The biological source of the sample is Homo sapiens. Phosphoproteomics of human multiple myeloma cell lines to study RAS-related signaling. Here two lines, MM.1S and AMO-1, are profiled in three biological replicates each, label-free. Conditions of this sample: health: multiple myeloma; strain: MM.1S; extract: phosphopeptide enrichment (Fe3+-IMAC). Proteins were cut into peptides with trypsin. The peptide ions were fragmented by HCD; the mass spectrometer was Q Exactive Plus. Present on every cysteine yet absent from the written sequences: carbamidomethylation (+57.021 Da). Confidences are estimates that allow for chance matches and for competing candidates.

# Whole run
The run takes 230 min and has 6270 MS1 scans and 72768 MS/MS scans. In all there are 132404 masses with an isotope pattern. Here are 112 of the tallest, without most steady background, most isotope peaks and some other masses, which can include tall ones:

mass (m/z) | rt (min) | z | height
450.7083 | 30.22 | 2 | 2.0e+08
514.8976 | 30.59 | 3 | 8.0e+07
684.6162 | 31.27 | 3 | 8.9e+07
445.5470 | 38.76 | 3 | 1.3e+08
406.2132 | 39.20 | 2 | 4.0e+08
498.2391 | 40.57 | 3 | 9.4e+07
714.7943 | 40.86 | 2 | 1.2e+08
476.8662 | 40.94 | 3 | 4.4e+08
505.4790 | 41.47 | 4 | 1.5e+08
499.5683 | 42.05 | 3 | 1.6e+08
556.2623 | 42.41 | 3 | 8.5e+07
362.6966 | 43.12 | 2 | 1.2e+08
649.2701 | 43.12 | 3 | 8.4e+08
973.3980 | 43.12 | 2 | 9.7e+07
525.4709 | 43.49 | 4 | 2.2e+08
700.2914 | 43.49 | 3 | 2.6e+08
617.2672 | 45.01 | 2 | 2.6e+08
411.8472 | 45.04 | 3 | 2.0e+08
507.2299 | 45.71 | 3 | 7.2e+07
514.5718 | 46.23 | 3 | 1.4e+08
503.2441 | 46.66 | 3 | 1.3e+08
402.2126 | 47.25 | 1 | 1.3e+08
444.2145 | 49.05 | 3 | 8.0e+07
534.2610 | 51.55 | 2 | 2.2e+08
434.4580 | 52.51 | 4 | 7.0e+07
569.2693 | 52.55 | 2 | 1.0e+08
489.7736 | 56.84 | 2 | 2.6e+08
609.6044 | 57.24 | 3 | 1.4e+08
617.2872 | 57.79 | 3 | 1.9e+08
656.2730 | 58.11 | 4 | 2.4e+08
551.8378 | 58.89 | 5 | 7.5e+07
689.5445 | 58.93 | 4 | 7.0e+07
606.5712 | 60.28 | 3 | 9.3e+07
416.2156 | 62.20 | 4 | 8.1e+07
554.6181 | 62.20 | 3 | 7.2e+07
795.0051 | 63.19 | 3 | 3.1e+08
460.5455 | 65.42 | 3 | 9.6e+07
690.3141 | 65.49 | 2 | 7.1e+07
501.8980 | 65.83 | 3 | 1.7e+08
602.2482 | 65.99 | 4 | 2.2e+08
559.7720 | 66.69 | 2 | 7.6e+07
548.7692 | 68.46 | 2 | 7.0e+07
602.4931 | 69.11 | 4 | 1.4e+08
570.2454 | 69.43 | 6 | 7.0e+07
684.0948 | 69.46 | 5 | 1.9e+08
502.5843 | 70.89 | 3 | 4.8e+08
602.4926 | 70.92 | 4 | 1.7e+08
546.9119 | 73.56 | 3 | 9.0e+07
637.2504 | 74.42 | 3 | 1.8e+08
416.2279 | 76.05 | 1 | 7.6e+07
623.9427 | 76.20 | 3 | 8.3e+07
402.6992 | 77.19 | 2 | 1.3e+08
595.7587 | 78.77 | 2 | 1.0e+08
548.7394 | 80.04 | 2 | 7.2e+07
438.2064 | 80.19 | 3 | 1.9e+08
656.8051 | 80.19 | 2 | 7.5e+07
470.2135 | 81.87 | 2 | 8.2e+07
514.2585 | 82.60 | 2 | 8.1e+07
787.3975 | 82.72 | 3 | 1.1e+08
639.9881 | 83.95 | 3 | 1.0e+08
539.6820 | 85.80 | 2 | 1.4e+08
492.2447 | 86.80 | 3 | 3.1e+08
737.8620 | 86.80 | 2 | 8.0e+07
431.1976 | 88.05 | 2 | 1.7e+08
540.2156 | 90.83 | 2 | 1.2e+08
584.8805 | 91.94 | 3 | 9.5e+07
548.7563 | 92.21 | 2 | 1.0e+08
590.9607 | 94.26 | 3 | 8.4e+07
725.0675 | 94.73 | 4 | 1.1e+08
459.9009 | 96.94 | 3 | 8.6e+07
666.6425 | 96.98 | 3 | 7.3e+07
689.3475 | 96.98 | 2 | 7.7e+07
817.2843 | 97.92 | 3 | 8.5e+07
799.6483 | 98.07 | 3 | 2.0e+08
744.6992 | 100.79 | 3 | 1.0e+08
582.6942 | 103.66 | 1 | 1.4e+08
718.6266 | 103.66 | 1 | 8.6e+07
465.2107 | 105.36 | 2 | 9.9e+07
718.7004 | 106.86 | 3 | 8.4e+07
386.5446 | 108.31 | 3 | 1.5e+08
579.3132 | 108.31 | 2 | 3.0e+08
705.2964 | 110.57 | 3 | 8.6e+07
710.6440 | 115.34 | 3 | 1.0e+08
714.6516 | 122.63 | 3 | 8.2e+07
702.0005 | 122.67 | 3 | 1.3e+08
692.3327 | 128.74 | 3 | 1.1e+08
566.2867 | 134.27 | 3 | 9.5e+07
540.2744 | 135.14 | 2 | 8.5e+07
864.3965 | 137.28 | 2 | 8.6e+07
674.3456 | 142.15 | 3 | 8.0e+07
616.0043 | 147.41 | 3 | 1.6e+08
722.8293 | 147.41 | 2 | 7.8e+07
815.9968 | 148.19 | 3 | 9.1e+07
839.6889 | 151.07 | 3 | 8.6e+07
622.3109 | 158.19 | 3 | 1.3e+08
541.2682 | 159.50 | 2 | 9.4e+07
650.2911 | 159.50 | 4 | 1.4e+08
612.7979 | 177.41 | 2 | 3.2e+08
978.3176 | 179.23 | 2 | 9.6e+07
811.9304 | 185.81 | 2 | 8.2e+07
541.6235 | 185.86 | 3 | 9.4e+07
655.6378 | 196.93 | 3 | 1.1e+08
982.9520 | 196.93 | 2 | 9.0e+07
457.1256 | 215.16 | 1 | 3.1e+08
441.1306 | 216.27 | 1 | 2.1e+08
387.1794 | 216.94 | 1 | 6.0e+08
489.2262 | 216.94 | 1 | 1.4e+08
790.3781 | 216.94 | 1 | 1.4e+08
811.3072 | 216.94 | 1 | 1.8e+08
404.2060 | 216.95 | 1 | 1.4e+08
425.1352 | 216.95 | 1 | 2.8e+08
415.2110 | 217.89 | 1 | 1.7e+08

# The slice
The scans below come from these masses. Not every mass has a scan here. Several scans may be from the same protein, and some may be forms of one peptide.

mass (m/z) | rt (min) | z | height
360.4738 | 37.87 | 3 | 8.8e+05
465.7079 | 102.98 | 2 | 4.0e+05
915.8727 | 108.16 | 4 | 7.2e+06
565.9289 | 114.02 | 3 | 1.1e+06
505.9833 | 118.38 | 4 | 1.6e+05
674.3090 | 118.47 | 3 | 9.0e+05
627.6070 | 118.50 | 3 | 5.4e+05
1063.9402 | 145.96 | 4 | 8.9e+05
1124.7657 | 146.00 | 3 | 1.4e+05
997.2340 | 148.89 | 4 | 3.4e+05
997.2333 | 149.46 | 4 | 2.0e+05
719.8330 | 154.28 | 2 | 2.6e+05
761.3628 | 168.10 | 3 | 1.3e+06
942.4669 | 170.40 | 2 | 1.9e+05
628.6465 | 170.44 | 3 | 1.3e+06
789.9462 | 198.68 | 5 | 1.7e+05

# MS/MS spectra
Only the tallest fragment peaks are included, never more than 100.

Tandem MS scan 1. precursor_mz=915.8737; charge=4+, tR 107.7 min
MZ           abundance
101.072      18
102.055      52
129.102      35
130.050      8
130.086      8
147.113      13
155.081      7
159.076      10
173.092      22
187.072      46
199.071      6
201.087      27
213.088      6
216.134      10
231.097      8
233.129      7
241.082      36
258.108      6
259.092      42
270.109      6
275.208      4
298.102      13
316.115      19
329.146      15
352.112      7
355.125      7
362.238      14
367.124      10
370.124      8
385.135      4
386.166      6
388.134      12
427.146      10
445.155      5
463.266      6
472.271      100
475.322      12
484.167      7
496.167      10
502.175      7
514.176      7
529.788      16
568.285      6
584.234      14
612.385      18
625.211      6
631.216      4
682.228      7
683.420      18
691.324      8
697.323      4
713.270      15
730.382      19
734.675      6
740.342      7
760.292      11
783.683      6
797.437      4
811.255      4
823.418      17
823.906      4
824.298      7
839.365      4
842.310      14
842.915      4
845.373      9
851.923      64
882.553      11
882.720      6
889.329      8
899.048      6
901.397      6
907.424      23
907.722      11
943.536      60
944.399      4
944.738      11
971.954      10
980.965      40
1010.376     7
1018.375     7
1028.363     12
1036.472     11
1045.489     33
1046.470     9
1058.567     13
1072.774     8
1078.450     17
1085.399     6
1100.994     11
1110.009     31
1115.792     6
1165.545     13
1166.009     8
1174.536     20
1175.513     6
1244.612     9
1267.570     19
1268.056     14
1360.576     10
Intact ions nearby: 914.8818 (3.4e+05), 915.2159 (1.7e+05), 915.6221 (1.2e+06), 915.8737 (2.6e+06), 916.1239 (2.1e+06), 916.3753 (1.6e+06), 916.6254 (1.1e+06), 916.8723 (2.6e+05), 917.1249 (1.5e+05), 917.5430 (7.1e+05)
Peaks accounted for: nothing assigned
Candidate: unidentified

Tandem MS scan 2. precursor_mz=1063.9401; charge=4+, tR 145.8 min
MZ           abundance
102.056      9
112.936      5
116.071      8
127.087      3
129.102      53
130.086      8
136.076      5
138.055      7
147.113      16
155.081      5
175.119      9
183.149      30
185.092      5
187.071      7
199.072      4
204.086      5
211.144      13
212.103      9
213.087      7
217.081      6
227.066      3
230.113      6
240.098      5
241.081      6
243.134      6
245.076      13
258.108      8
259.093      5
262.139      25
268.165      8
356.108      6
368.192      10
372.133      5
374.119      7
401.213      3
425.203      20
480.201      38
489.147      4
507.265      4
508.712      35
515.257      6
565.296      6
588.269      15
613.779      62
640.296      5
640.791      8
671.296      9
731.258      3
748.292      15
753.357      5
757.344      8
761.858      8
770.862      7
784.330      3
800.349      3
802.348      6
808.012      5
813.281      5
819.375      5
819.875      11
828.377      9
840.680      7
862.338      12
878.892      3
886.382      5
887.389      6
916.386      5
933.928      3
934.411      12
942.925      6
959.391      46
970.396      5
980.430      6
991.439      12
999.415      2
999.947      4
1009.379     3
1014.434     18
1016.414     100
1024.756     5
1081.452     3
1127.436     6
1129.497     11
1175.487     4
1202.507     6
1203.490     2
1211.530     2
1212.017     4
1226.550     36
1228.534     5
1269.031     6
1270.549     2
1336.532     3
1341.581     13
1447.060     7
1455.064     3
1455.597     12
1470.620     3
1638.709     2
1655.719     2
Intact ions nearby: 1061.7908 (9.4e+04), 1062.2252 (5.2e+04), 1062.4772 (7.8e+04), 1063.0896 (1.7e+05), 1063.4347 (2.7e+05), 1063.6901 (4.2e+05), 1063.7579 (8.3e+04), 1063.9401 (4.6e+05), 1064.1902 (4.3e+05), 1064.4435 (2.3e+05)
Peaks accounted for: 147.113 [y1], 262.139 [y2], 425.203 [y3], 588.269 [y4], 748.292 [y5], 862.338 [y6], 959.391 [y7], 480.201 [y7++], 1016.414 [y8], 508.712 [y8++], 1129.497 [y9], 1226.550 [y10], 613.779 [y10++], 1341.581 [y11], 671.296 [y11++], 1470.620 [y12], 258.108 [b2], 770.862 [b15++], 828.377 [b16++], 878.892 [b17++], 942.925 [b18++], 999.947 [b19++], 1269.031 [b24++], 1455.597 [b27++], 129.102 [y1-H2O], 130.086 [y1-NH3], 731.258 [y5-NH3], 970.396 [y17-NH3++], 240.098 [b2-H2O], 241.081 [b2-NH3], 368.192 [b3-H2O], 185.092 [b3-NH3++], 565.296 [b5-NH3], 980.430 [b9-NH3], 640.296 [b12-H2O++], 640.791 [b12-NH3++], 761.858 [b15-H2O++], 1638.709 [b16-NH3], 819.375 [b16-H2O++], 819.875 [b16-NH3++], 933.928 [b18-H2O++], 934.411 [b18-NH3++], 991.439 [b19-NH3++], 1447.060 [b27-NH3++], 230.113 [a2], 127.087 [internal-GP-CO], 155.081 [internal-GP], 183.149 [internal-PL-CO], 187.071 [internal-GE], 199.072 [internal-DT-H2O], 211.144 [internal-PL], 212.103 [internal-PN], 213.087 [internal-DP], 217.081 [internal-DT], 227.066 [internal-ED-H2O], 245.076 [internal-ED], 259.093 [internal-EE], 268.165 [internal-PLG], 356.108 [internal-DEE-H2O], 372.133 [internal-PNC], 374.119 [internal-DEE], 489.147 [internal-DEED], 813.281 [internal-PNCYYD], 102.056 [immonium E], 136.076 [immonium Y]
Candidate: QEKPVNGEDKGDSGVDTQNS[+79.9663]EGNADEEDPLGPNCYYDK with an M+2 precursor
Conf.: more likely than not, 70%
Runners-up: QEKPVNGEDKGDS[+79.9663]GVDTQNSEGNADEEDPLGPNCYYDK with an M+2 precursor (less likely, 20%); QEKPVNGEDKGDSGVDT[+79.9663]QNSEGNADEEDPLGPNCYYDK with an M+2 precursor (less likely, 10%)
The site of the modification is ambiguous.
From: Protein LSM14 homolog A (LSM14A, Q8ND56)

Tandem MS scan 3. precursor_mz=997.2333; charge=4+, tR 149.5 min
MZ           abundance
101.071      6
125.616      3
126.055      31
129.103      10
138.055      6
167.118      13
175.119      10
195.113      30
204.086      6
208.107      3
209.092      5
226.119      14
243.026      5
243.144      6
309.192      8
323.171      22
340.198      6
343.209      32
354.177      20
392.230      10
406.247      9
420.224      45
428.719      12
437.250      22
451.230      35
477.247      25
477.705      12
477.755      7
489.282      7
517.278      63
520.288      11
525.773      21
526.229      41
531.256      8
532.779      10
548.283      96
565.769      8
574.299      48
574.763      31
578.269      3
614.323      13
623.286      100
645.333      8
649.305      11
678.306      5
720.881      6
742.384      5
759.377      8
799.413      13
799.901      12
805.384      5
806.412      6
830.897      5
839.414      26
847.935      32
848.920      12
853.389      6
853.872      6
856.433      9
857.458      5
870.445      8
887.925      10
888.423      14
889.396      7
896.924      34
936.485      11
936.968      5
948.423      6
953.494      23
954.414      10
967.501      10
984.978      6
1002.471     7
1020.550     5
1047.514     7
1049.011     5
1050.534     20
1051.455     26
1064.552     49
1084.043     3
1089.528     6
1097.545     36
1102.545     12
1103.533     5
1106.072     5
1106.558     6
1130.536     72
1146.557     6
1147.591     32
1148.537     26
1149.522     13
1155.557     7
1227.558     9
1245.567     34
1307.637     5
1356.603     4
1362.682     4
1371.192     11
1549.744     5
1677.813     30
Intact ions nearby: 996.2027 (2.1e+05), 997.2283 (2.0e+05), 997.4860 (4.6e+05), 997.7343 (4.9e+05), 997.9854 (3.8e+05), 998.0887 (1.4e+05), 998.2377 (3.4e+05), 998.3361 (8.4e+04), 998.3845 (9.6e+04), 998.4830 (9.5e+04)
Peaks accounted for: 175.119 [y1], 343.209 [y3], 954.414 [y8], 477.705 [y8++], 1051.455 [y9], 526.229 [y9++], 574.763 [y10++], 1245.567 [y11], 623.286 [y11++], 896.924 [y16++], 578.269 [b5], 649.305 [b6], 1002.471 [b9], 1130.536 [b10], 565.769 [b10++], 1549.744 [b14], 1677.813 [b15], 839.414 [b15++], 887.925 [b16++], 984.978 [b18++], 1097.545 [b20++], 1371.192 [b25++], 759.377 [y7-H3PO4], 856.433 [y8-H3PO4], 428.719 [y8-H3PO4++], 953.494 [y9-H3PO4], 477.247 [y9-H3PO4++], 1050.534 [y10-H3PO4], 525.773 [y10-H3PO4++], 1147.591 [y11-H3PO4], 1227.558 [y11-H2O], 574.299 [y11-H3PO4++], 1356.603 [y12-NH3], 678.306 [y12-H2O++], 799.413 [y15-H3PO4++], 847.935 [y16-H3PO4++], 888.423 [y16-NH3++], 1049.011 [y19-H2O++], 1106.072 [y21-H3PO4++], 1146.557 [y21-NH3++], 1307.637 [b12-NH3], 830.897 [b15-NH3++], 1362.682 [b25-NH3++], 1102.545 [a10], 167.118 [internal-PP-CO], 195.113 [internal-PP], 226.119 [internal-PQ], 323.171 [internal-QPP], 354.177 [internal-PQQ], 420.224 [internal-QPPP], 451.230 [internal-QQPP], 517.278 [internal-PPPPQ], 548.283 [internal-PPPQQ], 645.333 [internal-PPPQQP], 101.071 [immonium Q]
Candidate: GSYNRAPQQQPPPQQPPPPQPPPQQPPPPPSYS[+79.9663]PAR
Conf.: about even, 60%
Runners-up: GSYNRAPQQQPPPQQPPPPQPPPQQPPPPPS[+79.9663]YSPAR (less likely, 30%)
The site of the modification is ambiguous.
From: Heterogeneous nuclear ribonucleoprotein U-like protein 1 (HNRNPUL1, Q9BUJ2)

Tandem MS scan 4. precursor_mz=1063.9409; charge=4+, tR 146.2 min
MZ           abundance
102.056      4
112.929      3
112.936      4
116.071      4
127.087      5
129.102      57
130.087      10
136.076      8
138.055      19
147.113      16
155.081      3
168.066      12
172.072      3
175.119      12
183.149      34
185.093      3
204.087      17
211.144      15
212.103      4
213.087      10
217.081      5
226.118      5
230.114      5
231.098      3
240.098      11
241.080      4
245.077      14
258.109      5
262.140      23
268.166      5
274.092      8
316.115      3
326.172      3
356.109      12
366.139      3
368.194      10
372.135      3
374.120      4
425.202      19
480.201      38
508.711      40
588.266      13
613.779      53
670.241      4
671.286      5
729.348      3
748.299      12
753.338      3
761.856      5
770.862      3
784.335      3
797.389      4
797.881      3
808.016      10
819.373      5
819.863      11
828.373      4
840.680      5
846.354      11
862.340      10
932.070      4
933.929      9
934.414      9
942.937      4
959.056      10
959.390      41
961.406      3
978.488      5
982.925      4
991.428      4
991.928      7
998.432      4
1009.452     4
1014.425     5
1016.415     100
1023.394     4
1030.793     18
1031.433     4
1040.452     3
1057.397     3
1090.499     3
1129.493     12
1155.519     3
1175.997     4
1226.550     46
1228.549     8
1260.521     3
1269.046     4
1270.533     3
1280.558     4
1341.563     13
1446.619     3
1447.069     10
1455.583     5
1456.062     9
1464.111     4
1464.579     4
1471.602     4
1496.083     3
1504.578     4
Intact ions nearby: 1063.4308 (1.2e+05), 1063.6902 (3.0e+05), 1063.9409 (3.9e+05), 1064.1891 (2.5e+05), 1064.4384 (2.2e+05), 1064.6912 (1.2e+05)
Peaks accounted for: 147.113 [y1], 262.140 [y2], 425.202 [y3], 588.266 [y4], 748.299 [y5], 862.340 [y6], 959.390 [y7], 480.201 [y7++], 1016.415 [y8], 508.711 [y8++], 1129.493 [y9], 1226.550 [y10], 613.779 [y10++], 1341.563 [y11], 671.286 [y11++], 258.109 [b2], 982.925 [b18++], 846.354 [b24+++], 1455.583 [b27++], 129.102 [y1-H2O], 130.087 [y1-NH3], 366.139 [y5-NH3++], 240.098 [b2-H2O], 241.080 [b2-NH3], 368.194 [b3-H2O], 185.093 [b3-NH3++], 1280.558 [b12-NH3], 1504.578 [b14-NH3], 761.856 [b15-H3PO4++], 819.373 [b16-H3PO4++], 933.929 [b18-H3PO4++], 1031.433 [b19-NH3++], 1260.521 [b24-NH3++], 1447.069 [b27-NH3++], 1464.111 [b28-H3PO4++], 230.114 [a2], 127.087 [internal-GP-CO], 155.081 [internal-GP], 172.072 [internal-NG], 183.149 [internal-PL-CO], 211.144 [internal-PL], 212.103 [internal-PN], 213.087 [internal-DP], 217.081 [internal-DT], 245.077 [internal-ED], 268.166 [internal-PLG], 316.115 [internal-ADE], 326.172 [internal-DPL], 356.109 [internal-DEE-H2O], 372.135 [internal-PNC], 374.120 [internal-DEE], 102.056 [immonium E], 136.076 [immonium Y]
Candidate: QEKPVNGEDKGDS[+79.9663]GVDTQNSEGNADEEDPLGPNCYYDK with an M+2 precursor
Conf.: more likely than not, 70%
Runners-up: QEKPVNGEDKGDSGVDTQNS[+79.9663]EGNADEEDPLGPNCYYDK with an M+2 precursor (less likely, 10%); QEKPVNGEDKGDSGVDT[+79.9663]QNSEGNADEEDPLGPNCYYDK with an M+2 precursor (less likely, 5%)
The site of the modification is ambiguous.
From: Protein LSM14 homolog A (LSM14A, Q8ND56)

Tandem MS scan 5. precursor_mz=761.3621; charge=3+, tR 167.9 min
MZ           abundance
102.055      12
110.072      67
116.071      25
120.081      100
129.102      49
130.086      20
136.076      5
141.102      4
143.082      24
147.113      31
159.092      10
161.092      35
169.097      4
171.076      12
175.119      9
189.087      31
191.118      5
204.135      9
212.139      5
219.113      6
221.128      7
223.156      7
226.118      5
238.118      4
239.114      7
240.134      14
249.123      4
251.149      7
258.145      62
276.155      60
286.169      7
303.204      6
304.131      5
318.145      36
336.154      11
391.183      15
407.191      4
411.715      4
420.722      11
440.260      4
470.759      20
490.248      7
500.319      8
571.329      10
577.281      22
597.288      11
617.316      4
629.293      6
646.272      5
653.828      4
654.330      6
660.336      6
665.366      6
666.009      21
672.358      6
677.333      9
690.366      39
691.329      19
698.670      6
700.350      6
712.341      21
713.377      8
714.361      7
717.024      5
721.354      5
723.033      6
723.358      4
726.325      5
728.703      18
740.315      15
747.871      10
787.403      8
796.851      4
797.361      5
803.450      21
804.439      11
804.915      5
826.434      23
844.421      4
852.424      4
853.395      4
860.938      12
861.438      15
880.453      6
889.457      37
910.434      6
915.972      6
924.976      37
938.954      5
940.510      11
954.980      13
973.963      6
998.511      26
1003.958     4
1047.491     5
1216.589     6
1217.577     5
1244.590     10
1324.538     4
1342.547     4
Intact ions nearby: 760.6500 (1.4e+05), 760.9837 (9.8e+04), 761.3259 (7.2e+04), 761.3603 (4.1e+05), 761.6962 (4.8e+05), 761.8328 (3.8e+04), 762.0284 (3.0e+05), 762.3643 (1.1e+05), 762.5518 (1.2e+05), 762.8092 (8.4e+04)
Peaks accounted for: 147.113 [y1], 276.155 [y2], 391.183 [y3], 490.248 [y4], 577.281 [y5], 690.366 [y6], 803.450 [y7], 940.510 [y8], 470.759 [y8++], 713.377 [y12++], 826.434 [y14++], 973.963 [y17++], 1047.491 [y18++], 698.670 [y18+++], 189.087 [b2], 336.154 [b3], 407.191 [b4], 1342.547 [b12], 740.315 [b13++], 796.851 [b14++], 853.395 [b15++], 1003.958 [b18++], 129.102 [y1-H2O], 130.086 [y1-NH3], 258.145 [y2-H2O], 672.358 [y6-H2O], 860.938 [y15-H3PO4++], 889.457 [y16-H3PO4++], 924.976 [y17-H3PO4++], 998.511 [y18-H3PO4++], 171.076 [b2-H2O], 318.145 [b3-H2O], 1244.590 [b12-H3PO4], 1324.538 [b12-H2O], 691.329 [b13-H3PO4++], 747.871 [b14-H3PO4++], 954.980 [b18-H3PO4++], 161.092 [a2], 728.703 [prec-H3PO4+++], 191.118 [internal-FA-CO], 219.113 [internal-FA], 221.128 [internal-TF-CO], 223.156 [internal-IH-CO], 249.123 [internal-TF], 251.149 [internal-IH], 102.055 [immonium E], 110.072 [immonium H], 120.081 [immonium F], 861.438 [y15-H3PO4++ 13C]
Candidate: STFAGS[+79.9663]PERESIHILSVDEK
Conf.: almost certain, 98%
From: CWF19-like protein 2 (CWF19L2, Q2TBE0)

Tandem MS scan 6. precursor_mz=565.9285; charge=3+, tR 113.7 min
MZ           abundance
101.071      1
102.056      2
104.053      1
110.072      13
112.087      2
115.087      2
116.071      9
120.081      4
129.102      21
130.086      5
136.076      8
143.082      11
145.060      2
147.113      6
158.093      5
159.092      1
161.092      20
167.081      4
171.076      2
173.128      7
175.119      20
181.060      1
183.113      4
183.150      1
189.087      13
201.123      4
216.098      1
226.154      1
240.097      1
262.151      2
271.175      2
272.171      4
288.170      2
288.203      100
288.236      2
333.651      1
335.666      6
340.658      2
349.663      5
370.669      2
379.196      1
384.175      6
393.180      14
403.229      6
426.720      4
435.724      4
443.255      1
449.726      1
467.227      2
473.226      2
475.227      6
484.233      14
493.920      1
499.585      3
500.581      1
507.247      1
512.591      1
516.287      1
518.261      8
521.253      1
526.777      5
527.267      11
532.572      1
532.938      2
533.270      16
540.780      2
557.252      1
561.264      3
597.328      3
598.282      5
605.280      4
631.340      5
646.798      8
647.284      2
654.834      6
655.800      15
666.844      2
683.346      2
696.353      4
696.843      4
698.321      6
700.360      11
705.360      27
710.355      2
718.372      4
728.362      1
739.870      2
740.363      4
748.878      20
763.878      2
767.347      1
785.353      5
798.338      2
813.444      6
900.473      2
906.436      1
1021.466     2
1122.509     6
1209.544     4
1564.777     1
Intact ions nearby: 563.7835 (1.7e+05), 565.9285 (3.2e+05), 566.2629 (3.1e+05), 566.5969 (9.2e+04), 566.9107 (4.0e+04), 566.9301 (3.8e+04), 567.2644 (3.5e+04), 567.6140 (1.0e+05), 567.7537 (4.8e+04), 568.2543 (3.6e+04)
Peaks accounted for: 175.119 [y1], 288.203 [y2], 403.229 [y3], 518.261 [y4], 631.340 [y5], 798.338 [y6], 189.087 [b2], 561.264 [b5], 698.321 [b6], 349.663 [b6++], 785.353 [b7], 393.180 [b7++], 449.726 [b8++], 158.093 [y1-NH3], 271.175 [y2-NH3], 700.360 [y6-H3PO4], 813.444 [y7-H3PO4], 900.473 [y8-H3PO4], 597.328 [y10-H3PO4++], 654.834 [y11-H3PO4++], 705.360 [y12-H3PO4++], 748.878 [y13-H3PO4++], 171.076 [b2-H2O], 340.658 [b6-H2O++], 767.347 [b7-H2O], 384.175 [b7-H2O++], 484.233 [b9-H3PO4++], 540.780 [b10-H3PO4++], 655.800 [b12-H3PO4++], 161.092 [a2], 533.270 [prec-H3PO4+++], 173.128 [internal-SL-CO], 183.113 [internal-SL-H2O], 201.123 [internal-SL], 110.072 [immonium H], 112.087 [immonium R-NH3]
Candidate: TSTDRHSLS[+79.9663]LDDIR
Conf.: almost certain, 99%
From: FERM domain-containing protein 6 (FRMD6, Q96NE9)

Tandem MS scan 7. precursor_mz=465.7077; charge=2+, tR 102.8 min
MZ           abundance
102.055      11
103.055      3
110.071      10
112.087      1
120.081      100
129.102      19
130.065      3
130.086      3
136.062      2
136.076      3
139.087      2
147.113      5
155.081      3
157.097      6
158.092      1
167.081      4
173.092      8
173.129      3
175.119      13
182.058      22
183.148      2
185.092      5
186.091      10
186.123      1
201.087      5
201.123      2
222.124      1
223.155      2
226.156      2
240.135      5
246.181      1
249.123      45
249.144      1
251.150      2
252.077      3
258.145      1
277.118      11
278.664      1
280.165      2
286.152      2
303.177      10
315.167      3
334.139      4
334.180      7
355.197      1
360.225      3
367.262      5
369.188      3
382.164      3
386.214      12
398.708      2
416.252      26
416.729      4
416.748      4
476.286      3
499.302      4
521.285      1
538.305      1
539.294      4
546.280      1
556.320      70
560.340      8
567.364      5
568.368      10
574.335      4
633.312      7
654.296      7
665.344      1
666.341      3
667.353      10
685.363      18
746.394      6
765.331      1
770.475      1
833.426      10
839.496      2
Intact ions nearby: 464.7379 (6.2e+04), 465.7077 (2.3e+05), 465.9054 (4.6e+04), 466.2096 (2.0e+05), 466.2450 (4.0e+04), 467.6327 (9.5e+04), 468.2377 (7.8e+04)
Peaks accounted for: 175.119 [y1], 303.177 [y2], 654.296 [y5], 277.118 [b2], 334.139 [b3], 158.092 [y1-NH3], 286.152 [y2-NH3], 386.214 [y3-H3PO4], 499.302 [y4-H3PO4], 556.320 [y5-H3PO4], 278.664 [y5-H3PO4++], 685.363 [y6-H3PO4], 765.331 [y6-H2O], 249.123 [a2], 102.055 [immonium E], 112.087 [immonium R-NH3], 120.081 [immonium F]
Candidate: FEGLT[+79.9663]QR
Conf.: almost certain, 99%
From: Serine/threonine-protein kinase 38-like (STK38L, Q9Y2H1)

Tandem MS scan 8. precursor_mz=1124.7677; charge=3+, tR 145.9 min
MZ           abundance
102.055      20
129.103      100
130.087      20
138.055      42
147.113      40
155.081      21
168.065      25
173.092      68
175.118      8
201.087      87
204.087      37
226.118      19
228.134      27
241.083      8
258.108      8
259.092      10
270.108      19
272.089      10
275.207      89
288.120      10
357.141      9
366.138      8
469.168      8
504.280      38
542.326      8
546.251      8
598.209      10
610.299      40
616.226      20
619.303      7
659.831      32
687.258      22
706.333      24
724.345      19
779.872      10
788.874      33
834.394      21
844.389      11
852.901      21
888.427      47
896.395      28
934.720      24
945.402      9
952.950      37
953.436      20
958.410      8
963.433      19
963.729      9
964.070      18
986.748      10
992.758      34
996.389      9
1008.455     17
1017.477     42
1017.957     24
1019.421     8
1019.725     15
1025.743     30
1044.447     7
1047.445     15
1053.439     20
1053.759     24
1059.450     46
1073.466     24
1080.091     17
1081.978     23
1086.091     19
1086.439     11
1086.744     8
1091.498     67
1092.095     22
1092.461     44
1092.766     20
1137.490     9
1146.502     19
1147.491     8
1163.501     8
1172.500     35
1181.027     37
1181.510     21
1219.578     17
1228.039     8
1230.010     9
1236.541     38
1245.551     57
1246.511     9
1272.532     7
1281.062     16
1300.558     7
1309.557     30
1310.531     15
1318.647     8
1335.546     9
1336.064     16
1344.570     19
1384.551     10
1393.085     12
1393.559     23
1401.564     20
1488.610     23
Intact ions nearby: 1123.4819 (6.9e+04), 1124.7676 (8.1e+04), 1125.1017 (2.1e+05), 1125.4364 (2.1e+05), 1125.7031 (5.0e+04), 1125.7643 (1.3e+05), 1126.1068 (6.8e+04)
Peaks accounted for: 147.113 [y1], 275.207 [y2], 504.280 [y4], 619.303 [y5], 706.333 [y6], 834.394 [y7], 963.433 [y8], 1091.498 [y10], 546.251 [y10++], 1219.578 [y11], 610.299 [y11++], 1318.647 [y12], 659.831 [y12++], 724.345 [y13++], 788.874 [y14++], 852.901 [y15++], 888.427 [y16++], 952.950 [y17++], 1017.477 [y18++], 1081.978 [y19++], 1146.502 [y20++], 1230.010 [y21++], 201.087 [b2], 288.120 [b3], 129.103 [y1-H2O], 130.087 [y1-NH3], 1073.466 [y10-H2O], 779.872 [y14-H2O++], 844.389 [y15-NH3++], 1008.455 [y18-H2O++], 1137.490 [y20-H2O++], 1181.027 [y21-H3PO4++], 1245.551 [y22-H3PO4++], 1281.062 [y23-H3PO4++], 1309.557 [y24-H3PO4++], 1393.085 [y25-H3PO4++], 270.108 [b3-H2O], 357.141 [b4-H2O], 616.226 [b7-H3PO4], 687.258 [b8-H3PO4], 173.092 [a2], 1092.095 [prec-H3PO4+++], 241.083 [internal-EE-H2O], 258.108 [internal-QE], 259.092 [internal-EE], 102.055 [immonium E]
Candidate: AESSDS[+79.9663]GAES[+79.9663]EEEEAQEEVKGAEQSDNDKK
Conf.: about even, 60%
Runners-up: AESS[+79.9663]DSGAES[+79.9663]EEEEAQEEVKGAEQSDNDKK (less likely, 25%); AES[+79.9663]SDSGAES[+79.9663]EEEEAQEEVKGAEQSDNDKK (less likely, 10%)
The site of the modification is ambiguous.
From: Acyl-CoA-binding domain-containing protein 5 (ACBD5, Q5T8D3)

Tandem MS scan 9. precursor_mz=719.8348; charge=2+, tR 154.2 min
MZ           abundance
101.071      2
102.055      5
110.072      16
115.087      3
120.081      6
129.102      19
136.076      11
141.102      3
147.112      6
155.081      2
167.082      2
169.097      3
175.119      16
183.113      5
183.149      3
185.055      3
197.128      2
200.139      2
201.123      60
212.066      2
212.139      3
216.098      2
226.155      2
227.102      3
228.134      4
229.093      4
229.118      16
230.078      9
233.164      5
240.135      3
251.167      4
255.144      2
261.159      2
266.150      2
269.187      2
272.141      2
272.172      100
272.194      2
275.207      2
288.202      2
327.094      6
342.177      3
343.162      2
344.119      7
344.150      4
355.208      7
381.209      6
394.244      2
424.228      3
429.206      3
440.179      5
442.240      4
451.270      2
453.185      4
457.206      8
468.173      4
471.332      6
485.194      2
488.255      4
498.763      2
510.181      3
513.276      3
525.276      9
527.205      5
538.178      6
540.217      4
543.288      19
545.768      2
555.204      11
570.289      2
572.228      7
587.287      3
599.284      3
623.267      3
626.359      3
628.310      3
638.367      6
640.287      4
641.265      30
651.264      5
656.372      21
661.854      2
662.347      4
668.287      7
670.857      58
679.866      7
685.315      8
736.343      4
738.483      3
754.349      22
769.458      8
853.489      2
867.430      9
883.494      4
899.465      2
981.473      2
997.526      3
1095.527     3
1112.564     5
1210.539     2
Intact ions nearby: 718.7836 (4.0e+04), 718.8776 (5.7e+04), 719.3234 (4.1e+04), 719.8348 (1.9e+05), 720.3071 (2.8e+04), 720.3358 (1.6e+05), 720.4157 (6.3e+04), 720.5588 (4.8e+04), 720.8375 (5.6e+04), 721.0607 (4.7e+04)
Peaks accounted for: 175.119 [y1], 272.172 [y2], 453.185 [y3], 540.217 [y4], 641.265 [y5], 754.349 [y6], 867.430 [y7], 981.473 [y8], 1095.527 [y9], 1210.539 [y10], 229.118 [b2], 572.228 [b5], 685.315 [b6], 255.144 [y2-NH3], 355.208 [y3-H3PO4], 442.240 [y4-H3PO4], 543.288 [y5-H3PO4], 656.372 [y6-H3PO4], 736.343 [y6-H2O], 769.458 [y7-H3PO4], 883.494 [y8-H3PO4], 1112.564 [y10-H3PO4], 440.179 [b4-H2O], 555.204 [b5-NH3], 668.287 [b6-NH3], 201.123 [a2], 200.139 [internal-NL-CO], 228.134 [internal-NL], 229.093 [internal-NN], 230.078 [internal-DN], 342.177 [internal-NNL], 343.162 [internal-IDN], 344.119 [internal-DNN], 457.206 [internal-IDNN]
Candidate: DIDNNLITST[+79.9663]PR
Conf.: almost certain, 99%
From: CTD small phosphatase-like protein 2 (CTDSPL2, Q05D32)

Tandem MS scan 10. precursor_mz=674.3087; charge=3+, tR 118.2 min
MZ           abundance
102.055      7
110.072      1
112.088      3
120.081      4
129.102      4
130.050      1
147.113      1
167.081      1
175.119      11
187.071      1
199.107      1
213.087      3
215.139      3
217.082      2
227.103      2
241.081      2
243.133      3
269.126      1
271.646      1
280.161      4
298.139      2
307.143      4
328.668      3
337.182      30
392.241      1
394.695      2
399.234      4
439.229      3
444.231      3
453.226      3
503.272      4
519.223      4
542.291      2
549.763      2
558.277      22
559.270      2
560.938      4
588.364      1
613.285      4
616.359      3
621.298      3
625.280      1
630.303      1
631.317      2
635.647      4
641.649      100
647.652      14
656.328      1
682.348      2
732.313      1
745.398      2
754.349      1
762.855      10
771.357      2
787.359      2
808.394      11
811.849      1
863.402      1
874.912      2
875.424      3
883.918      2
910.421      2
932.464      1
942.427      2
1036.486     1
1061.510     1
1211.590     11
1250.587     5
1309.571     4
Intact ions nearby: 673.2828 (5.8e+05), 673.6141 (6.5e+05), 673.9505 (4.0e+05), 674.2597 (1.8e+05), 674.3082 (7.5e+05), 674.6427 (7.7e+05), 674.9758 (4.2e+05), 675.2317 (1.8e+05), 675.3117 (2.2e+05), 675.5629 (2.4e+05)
Peaks accounted for: 175.119 [y1], 280.161 [y4++], 337.182 [y5++], 394.695 [y6++], 444.231 [y7++], 558.277 [y9++], 811.849 [y14++], 243.133 [b2], 399.234 [b3], 682.348 [b6], 542.291 [y4-NH3], 271.646 [y4-NH3++], 656.328 [y5-NH3], 328.668 [y5-NH3++], 771.357 [y6-NH3], 549.763 [y9-NH3++], 621.298 [y11-H3PO4++], 762.855 [y14-H3PO4++], 808.394 [b8-H3PO4], 453.226 [b9-H3PO4++], 1036.486 [b10-H3PO4], 1250.587 [b12-H3PO4], 874.912 [b16-H3PO4++], 215.139 [a2], 641.649 [prec-H3PO4+++], 187.071 [internal-GE], 102.055 [immonium E], 112.088 [immonium R-NH3]
Candidate: IERPGEGS[+79.9663]PMVDNPMRR
Conf.: almost certain, 99%
From: E3 ubiquitin-protein ligase UHRF1 (UHRF1, Q96T88)

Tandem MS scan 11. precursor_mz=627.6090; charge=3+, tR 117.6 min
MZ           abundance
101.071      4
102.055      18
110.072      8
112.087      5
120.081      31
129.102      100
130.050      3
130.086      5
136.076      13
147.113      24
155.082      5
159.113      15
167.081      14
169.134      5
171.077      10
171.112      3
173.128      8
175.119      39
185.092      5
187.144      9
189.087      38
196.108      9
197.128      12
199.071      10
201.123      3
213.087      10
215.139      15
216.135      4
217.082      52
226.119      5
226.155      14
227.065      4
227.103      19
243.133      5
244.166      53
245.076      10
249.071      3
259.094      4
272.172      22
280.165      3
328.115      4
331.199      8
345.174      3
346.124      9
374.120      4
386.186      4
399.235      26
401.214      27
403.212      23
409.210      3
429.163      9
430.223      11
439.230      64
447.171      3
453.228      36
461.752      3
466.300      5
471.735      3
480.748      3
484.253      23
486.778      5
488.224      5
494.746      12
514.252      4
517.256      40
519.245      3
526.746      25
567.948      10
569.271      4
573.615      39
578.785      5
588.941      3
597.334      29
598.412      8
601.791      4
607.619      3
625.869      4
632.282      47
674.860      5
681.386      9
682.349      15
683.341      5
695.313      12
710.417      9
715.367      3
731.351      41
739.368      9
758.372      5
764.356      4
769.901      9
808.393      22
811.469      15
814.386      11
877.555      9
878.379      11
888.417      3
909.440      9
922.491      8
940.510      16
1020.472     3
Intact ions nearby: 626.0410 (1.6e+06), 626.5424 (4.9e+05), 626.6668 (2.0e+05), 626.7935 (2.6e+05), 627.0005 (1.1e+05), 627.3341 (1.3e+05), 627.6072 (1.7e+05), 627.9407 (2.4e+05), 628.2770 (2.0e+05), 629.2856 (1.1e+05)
Compared with scan 10, this peptide measures about 140.10 Da lighter. The peaks in common include scan 10's b2, b3, b6 and y1. Shifted by that mass, divided by the ion's charge: scan 10's y9++ to 488.224 (y8++ here).
Peaks accounted for: 175.119 [y1], 403.212 [y3], 517.256 [y4], 632.282 [y5], 731.351 [y6], 878.379 [y7], 488.224 [y8++], 243.133 [b2], 399.235 [b3], 682.349 [b6], 739.368 [b7], 386.186 [y3-NH3], 814.386 [y7-CH4SO], 808.393 [b8-H3PO4], 453.228 [b9-H3PO4++], 526.746 [b10-H3PO4++], 215.139 [a2], 102.055 [immonium E], 112.087 [immonium R-NH3]
Candidate: IERPGEGS[+79.9663]PM[+15.9949]VDNPMR
Conf.: almost certain, 99%
From: E3 ubiquitin-protein ligase UHRF1 (UHRF1, Q96T88)

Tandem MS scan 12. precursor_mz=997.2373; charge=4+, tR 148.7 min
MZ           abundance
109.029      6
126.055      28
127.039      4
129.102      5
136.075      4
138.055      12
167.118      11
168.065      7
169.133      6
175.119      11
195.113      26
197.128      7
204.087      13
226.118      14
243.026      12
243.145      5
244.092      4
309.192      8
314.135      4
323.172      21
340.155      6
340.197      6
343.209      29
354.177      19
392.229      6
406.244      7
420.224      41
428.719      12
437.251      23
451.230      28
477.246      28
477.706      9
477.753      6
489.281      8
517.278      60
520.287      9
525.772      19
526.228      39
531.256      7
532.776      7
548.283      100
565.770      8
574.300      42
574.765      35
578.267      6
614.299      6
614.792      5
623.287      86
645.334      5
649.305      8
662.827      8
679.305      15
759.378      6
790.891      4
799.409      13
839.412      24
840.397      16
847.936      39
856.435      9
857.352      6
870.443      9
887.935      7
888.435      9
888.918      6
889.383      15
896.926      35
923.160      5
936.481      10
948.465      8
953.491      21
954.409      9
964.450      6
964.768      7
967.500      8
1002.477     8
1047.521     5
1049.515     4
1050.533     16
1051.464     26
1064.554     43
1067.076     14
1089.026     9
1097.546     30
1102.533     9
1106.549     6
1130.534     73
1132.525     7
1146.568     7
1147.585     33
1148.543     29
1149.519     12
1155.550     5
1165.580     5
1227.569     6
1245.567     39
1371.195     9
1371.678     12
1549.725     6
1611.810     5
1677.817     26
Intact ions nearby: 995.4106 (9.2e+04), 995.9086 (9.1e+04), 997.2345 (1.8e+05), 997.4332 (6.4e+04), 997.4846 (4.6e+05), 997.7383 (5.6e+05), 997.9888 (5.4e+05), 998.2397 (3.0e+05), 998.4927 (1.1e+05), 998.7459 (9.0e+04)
Peaks accounted for: 175.119 [y1], 343.209 [y3], 857.352 [y7], 954.409 [y8], 477.706 [y8++], 1051.464 [y9], 526.228 [y9++], 574.765 [y10++], 1245.567 [y11], 623.287 [y11++], 896.926 [y16++], 578.267 [b5], 649.305 [b6], 1002.477 [b9], 1130.534 [b10], 565.770 [b10++], 614.299 [b11++], 662.827 [b12++], 1677.817 [b15], 839.412 [b15++], 887.935 [b16++], 1097.546 [b20++], 1371.195 [b25++], 759.378 [y7-H3PO4], 856.435 [y8-H3PO4], 428.719 [y8-H3PO4++], 953.491 [y9-H3PO4], 477.246 [y9-H3PO4++], 1050.533 [y10-H3PO4], 525.772 [y10-H3PO4++], 1147.585 [y11-H3PO4], 574.300 [y11-H3PO4++], 799.409 [y15-H3PO4++], 847.936 [y16-H3PO4++], 1089.026 [b20-NH3++], 1102.533 [a10], 167.118 [internal-PP-CO], 195.113 [internal-PP], 226.118 [internal-PQ], 323.172 [internal-QPP], 354.177 [internal-PQQ], 420.224 [internal-QPPP], 451.230 [internal-QQPP], 517.278 [internal-PPPPQ], 548.283 [internal-PPPQQ], 645.334 [internal-PPPQQP], 136.075 [immonium Y], 888.435 [b16++ 13C]
Candidate: GSYNRAPQQQPPPQQPPPPQPPPQQPPPPPSYS[+79.9663]PAR
Conf.: more likely than not, 75%
Runners-up: GSYNRAPQQQPPPQQPPPPQPPPQQPPPPPS[+79.9663]YSPAR (less likely, 25%)
The site of the modification is ambiguous.
From: Heterogeneous nuclear ribonucleoprotein U-like protein 1 (HNRNPUL1, Q9BUJ2)

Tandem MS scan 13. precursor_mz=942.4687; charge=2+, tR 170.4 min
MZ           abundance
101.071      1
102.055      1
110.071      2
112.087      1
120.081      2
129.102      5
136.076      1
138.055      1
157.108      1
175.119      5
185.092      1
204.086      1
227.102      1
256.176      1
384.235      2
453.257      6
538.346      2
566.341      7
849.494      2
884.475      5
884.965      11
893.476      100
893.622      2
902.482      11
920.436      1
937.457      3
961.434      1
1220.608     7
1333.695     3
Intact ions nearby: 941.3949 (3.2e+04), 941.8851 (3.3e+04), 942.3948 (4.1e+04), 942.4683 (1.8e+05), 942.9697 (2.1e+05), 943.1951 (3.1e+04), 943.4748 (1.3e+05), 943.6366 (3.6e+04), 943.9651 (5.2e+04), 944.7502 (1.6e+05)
Peaks accounted for: 175.119 [y1], 937.457 [y8], 1220.608 [y11], 1333.695 [y12], 256.176 [b2], 384.235 [b3], 157.108 [y1-H2O], 920.436 [y8-NH3], 453.257 [b4-H3PO4], 566.341 [b5-H3PO4], 849.494 [b8-H3PO4], 893.476 [prec-H3PO4++], 185.092 [internal-PS], 101.071 [immonium Q], 112.087 [immonium R-NH3], 136.076 [immonium Y]
Candidate: RVQS[+79.9663]LPSVPLSCAAYR
Conf.: highly likely, 90%
From: Patatin-like phospholipase domain-containing protein 2 (PNPLA2, Q96AD5)

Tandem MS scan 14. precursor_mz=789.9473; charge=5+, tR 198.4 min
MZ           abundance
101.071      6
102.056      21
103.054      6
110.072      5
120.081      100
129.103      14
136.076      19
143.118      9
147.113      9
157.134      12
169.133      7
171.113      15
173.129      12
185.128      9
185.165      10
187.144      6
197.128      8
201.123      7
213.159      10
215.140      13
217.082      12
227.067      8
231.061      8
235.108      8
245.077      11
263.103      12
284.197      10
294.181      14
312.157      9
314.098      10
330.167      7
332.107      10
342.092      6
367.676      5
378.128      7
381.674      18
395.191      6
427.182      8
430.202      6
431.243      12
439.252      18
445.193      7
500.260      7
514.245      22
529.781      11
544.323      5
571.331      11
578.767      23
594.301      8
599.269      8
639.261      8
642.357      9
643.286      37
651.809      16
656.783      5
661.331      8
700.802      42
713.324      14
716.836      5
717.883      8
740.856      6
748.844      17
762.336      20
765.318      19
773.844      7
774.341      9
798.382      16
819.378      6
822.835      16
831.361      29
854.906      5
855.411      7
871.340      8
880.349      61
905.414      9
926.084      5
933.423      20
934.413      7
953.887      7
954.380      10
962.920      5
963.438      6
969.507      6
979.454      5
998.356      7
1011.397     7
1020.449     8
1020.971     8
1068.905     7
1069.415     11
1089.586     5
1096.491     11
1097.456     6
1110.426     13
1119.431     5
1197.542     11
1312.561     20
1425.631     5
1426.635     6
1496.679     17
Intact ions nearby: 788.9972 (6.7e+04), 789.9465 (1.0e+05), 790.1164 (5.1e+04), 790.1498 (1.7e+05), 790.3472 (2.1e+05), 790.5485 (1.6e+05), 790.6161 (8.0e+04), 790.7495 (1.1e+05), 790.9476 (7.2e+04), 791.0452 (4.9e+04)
Peaks accounted for: 147.113 [y1], 294.181 [y2], 431.243 [y3], 544.323 [y4], 819.378 [y6], 933.423 [y7], 1096.491 [y8], 1197.542 [y9], 599.269 [y9++], 1312.561 [y10], 656.783 [y10++], 1425.631 [y11], 713.324 [y11++], 1496.679 [y12], 748.844 [y12++], 798.382 [y13++], 762.336 [b6], 381.674 [b6++], 430.202 [b7++], 514.245 [b9++], 578.767 [b10++], 643.286 [b11++], 700.802 [b12++], 765.318 [b13++], 822.835 [b14++], 880.349 [b15++], 953.887 [b16++], 1011.397 [b17++], 1068.905 [b18++], 1119.431 [b19++], 129.103 [y1-H2O], 439.252 [b4-H3PO4], 529.781 [b10-H3PO4++], 594.301 [b11-H3PO4++], 651.809 [b12-H3PO4++], 773.844 [b14-H3PO4++], 831.361 [b15-H3PO4++], 871.340 [b15-H2O++], 1110.426 [b19-H2O++], 143.118 [internal-VA-CO], 157.134 [internal-AI-CO], 171.113 [internal-VA], 185.128 [internal-AI], 185.165 [internal-LV-CO], 187.144 [internal-TL-CO], 197.128 [internal-TL-H2O], 213.159 [internal-LV], 215.140 [internal-TL], 217.082 [internal-DT], 227.067 [internal-ED-H2O], 231.061 [internal-DD], 235.108 [internal-DF-CO], 245.077 [internal-ED], 263.103 [internal-DF], 284.197 [internal-LVA], 312.157 [internal-DTL-H2O], 314.098 [internal-DDT-H2O], 330.167 [internal-DTL], 332.107 [internal-DDT], 378.128 [internal-DDF], 395.191 [internal-PPAE], 427.182 [internal-PAEE], 445.193 [internal-DDTL], 639.261 [internal-PPAEED], 101.071 [immonium Q], 102.056 [immonium E], 110.072 [immonium H], 120.081 [immonium F], 136.076 [immonium Y], 774.341 [b14-H3PO4++ 13C], 954.380 [b16++ 13C], 1069.415 [b18++ 13C], 1426.635 [y11 13C]
Candidate: RGRS[+79.9663]PQPPAEEDEDDFDDTLVAIDTYNCDLHFK
Conf.: almost certain, 99%
From: Heterogeneous nuclear ribonucleoprotein U-like protein 1 (HNRNPUL1, Q9BUJ2)

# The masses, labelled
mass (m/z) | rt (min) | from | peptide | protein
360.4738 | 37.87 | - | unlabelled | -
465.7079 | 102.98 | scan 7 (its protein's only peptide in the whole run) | FEGLT[+79.9663]QR | STK38L (rests on one peptide)
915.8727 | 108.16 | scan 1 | unlabelled | -
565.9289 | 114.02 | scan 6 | TSTDRHSLS[+79.9663]LDDIR | FRMD6
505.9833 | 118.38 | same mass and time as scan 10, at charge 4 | IERPGEGS[+79.9663]PMVDNPMRR | UHRF1
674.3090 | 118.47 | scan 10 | IERPGEGS[+79.9663]PMVDNPMRR | UHRF1
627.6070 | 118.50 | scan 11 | IERPGEGS[+79.9663]PM[+15.9949]VDNPMR | UHRF1
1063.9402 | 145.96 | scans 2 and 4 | QEKPVNGEDKGDS[+79.9663]GVDTQNSEGNADEEDPLGPNCYYDK with an M+2 precursor (site uncertain) | LSM14A
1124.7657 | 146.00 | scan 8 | AESSDS[+79.9663]GAES[+79.9663]EEEEAQEEVKGAEQSDNDKK (site uncertain) | ACBD5
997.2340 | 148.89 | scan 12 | GSYNRAPQQQPPPQQPPPPQPPPQQPPPPPSYS[+79.9663]PAR (site uncertain) | HNRNPUL1
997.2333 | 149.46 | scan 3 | GSYNRAPQQQPPPQQPPPPQPPPQQPPPPPSYS[+79.9663]PAR (site uncertain) | HNRNPUL1
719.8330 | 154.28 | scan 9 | DIDNNLITST[+79.9663]PR | CTDSPL2
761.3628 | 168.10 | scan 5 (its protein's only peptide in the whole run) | STFAGS[+79.9663]PERESIHILSVDEK | CWF19L2 (rests on one peptide)
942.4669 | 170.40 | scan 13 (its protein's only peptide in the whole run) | RVQS[+79.9663]LPSVPLSCAAYR | PNPLA2 (rests on one peptide)
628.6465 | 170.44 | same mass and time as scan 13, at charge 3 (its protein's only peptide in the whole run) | RVQS[+79.9663]LPSVPLSCAAYR | PNPLA2 (rests on one peptide)
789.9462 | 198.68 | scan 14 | RGRS[+79.9663]PQPPAEEDEDDFDDTLVAIDTYNCDLHFK | HNRNPUL1

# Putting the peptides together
- Scans 3, 12 and 14: 2 peptides of Heterogeneous nuclear ribonucleoprotein U-like protein 1 (HNRNPUL1, Q9BUJ2). These scans cover residues 191-223 and 686-721 of its 856 residues.
- Scans 10 and 11: 2 peptides of E3 ubiquitin-protein ligase UHRF1 (UHRF1, Q96T88). These scans cover residues 280-296 of its 793 residues.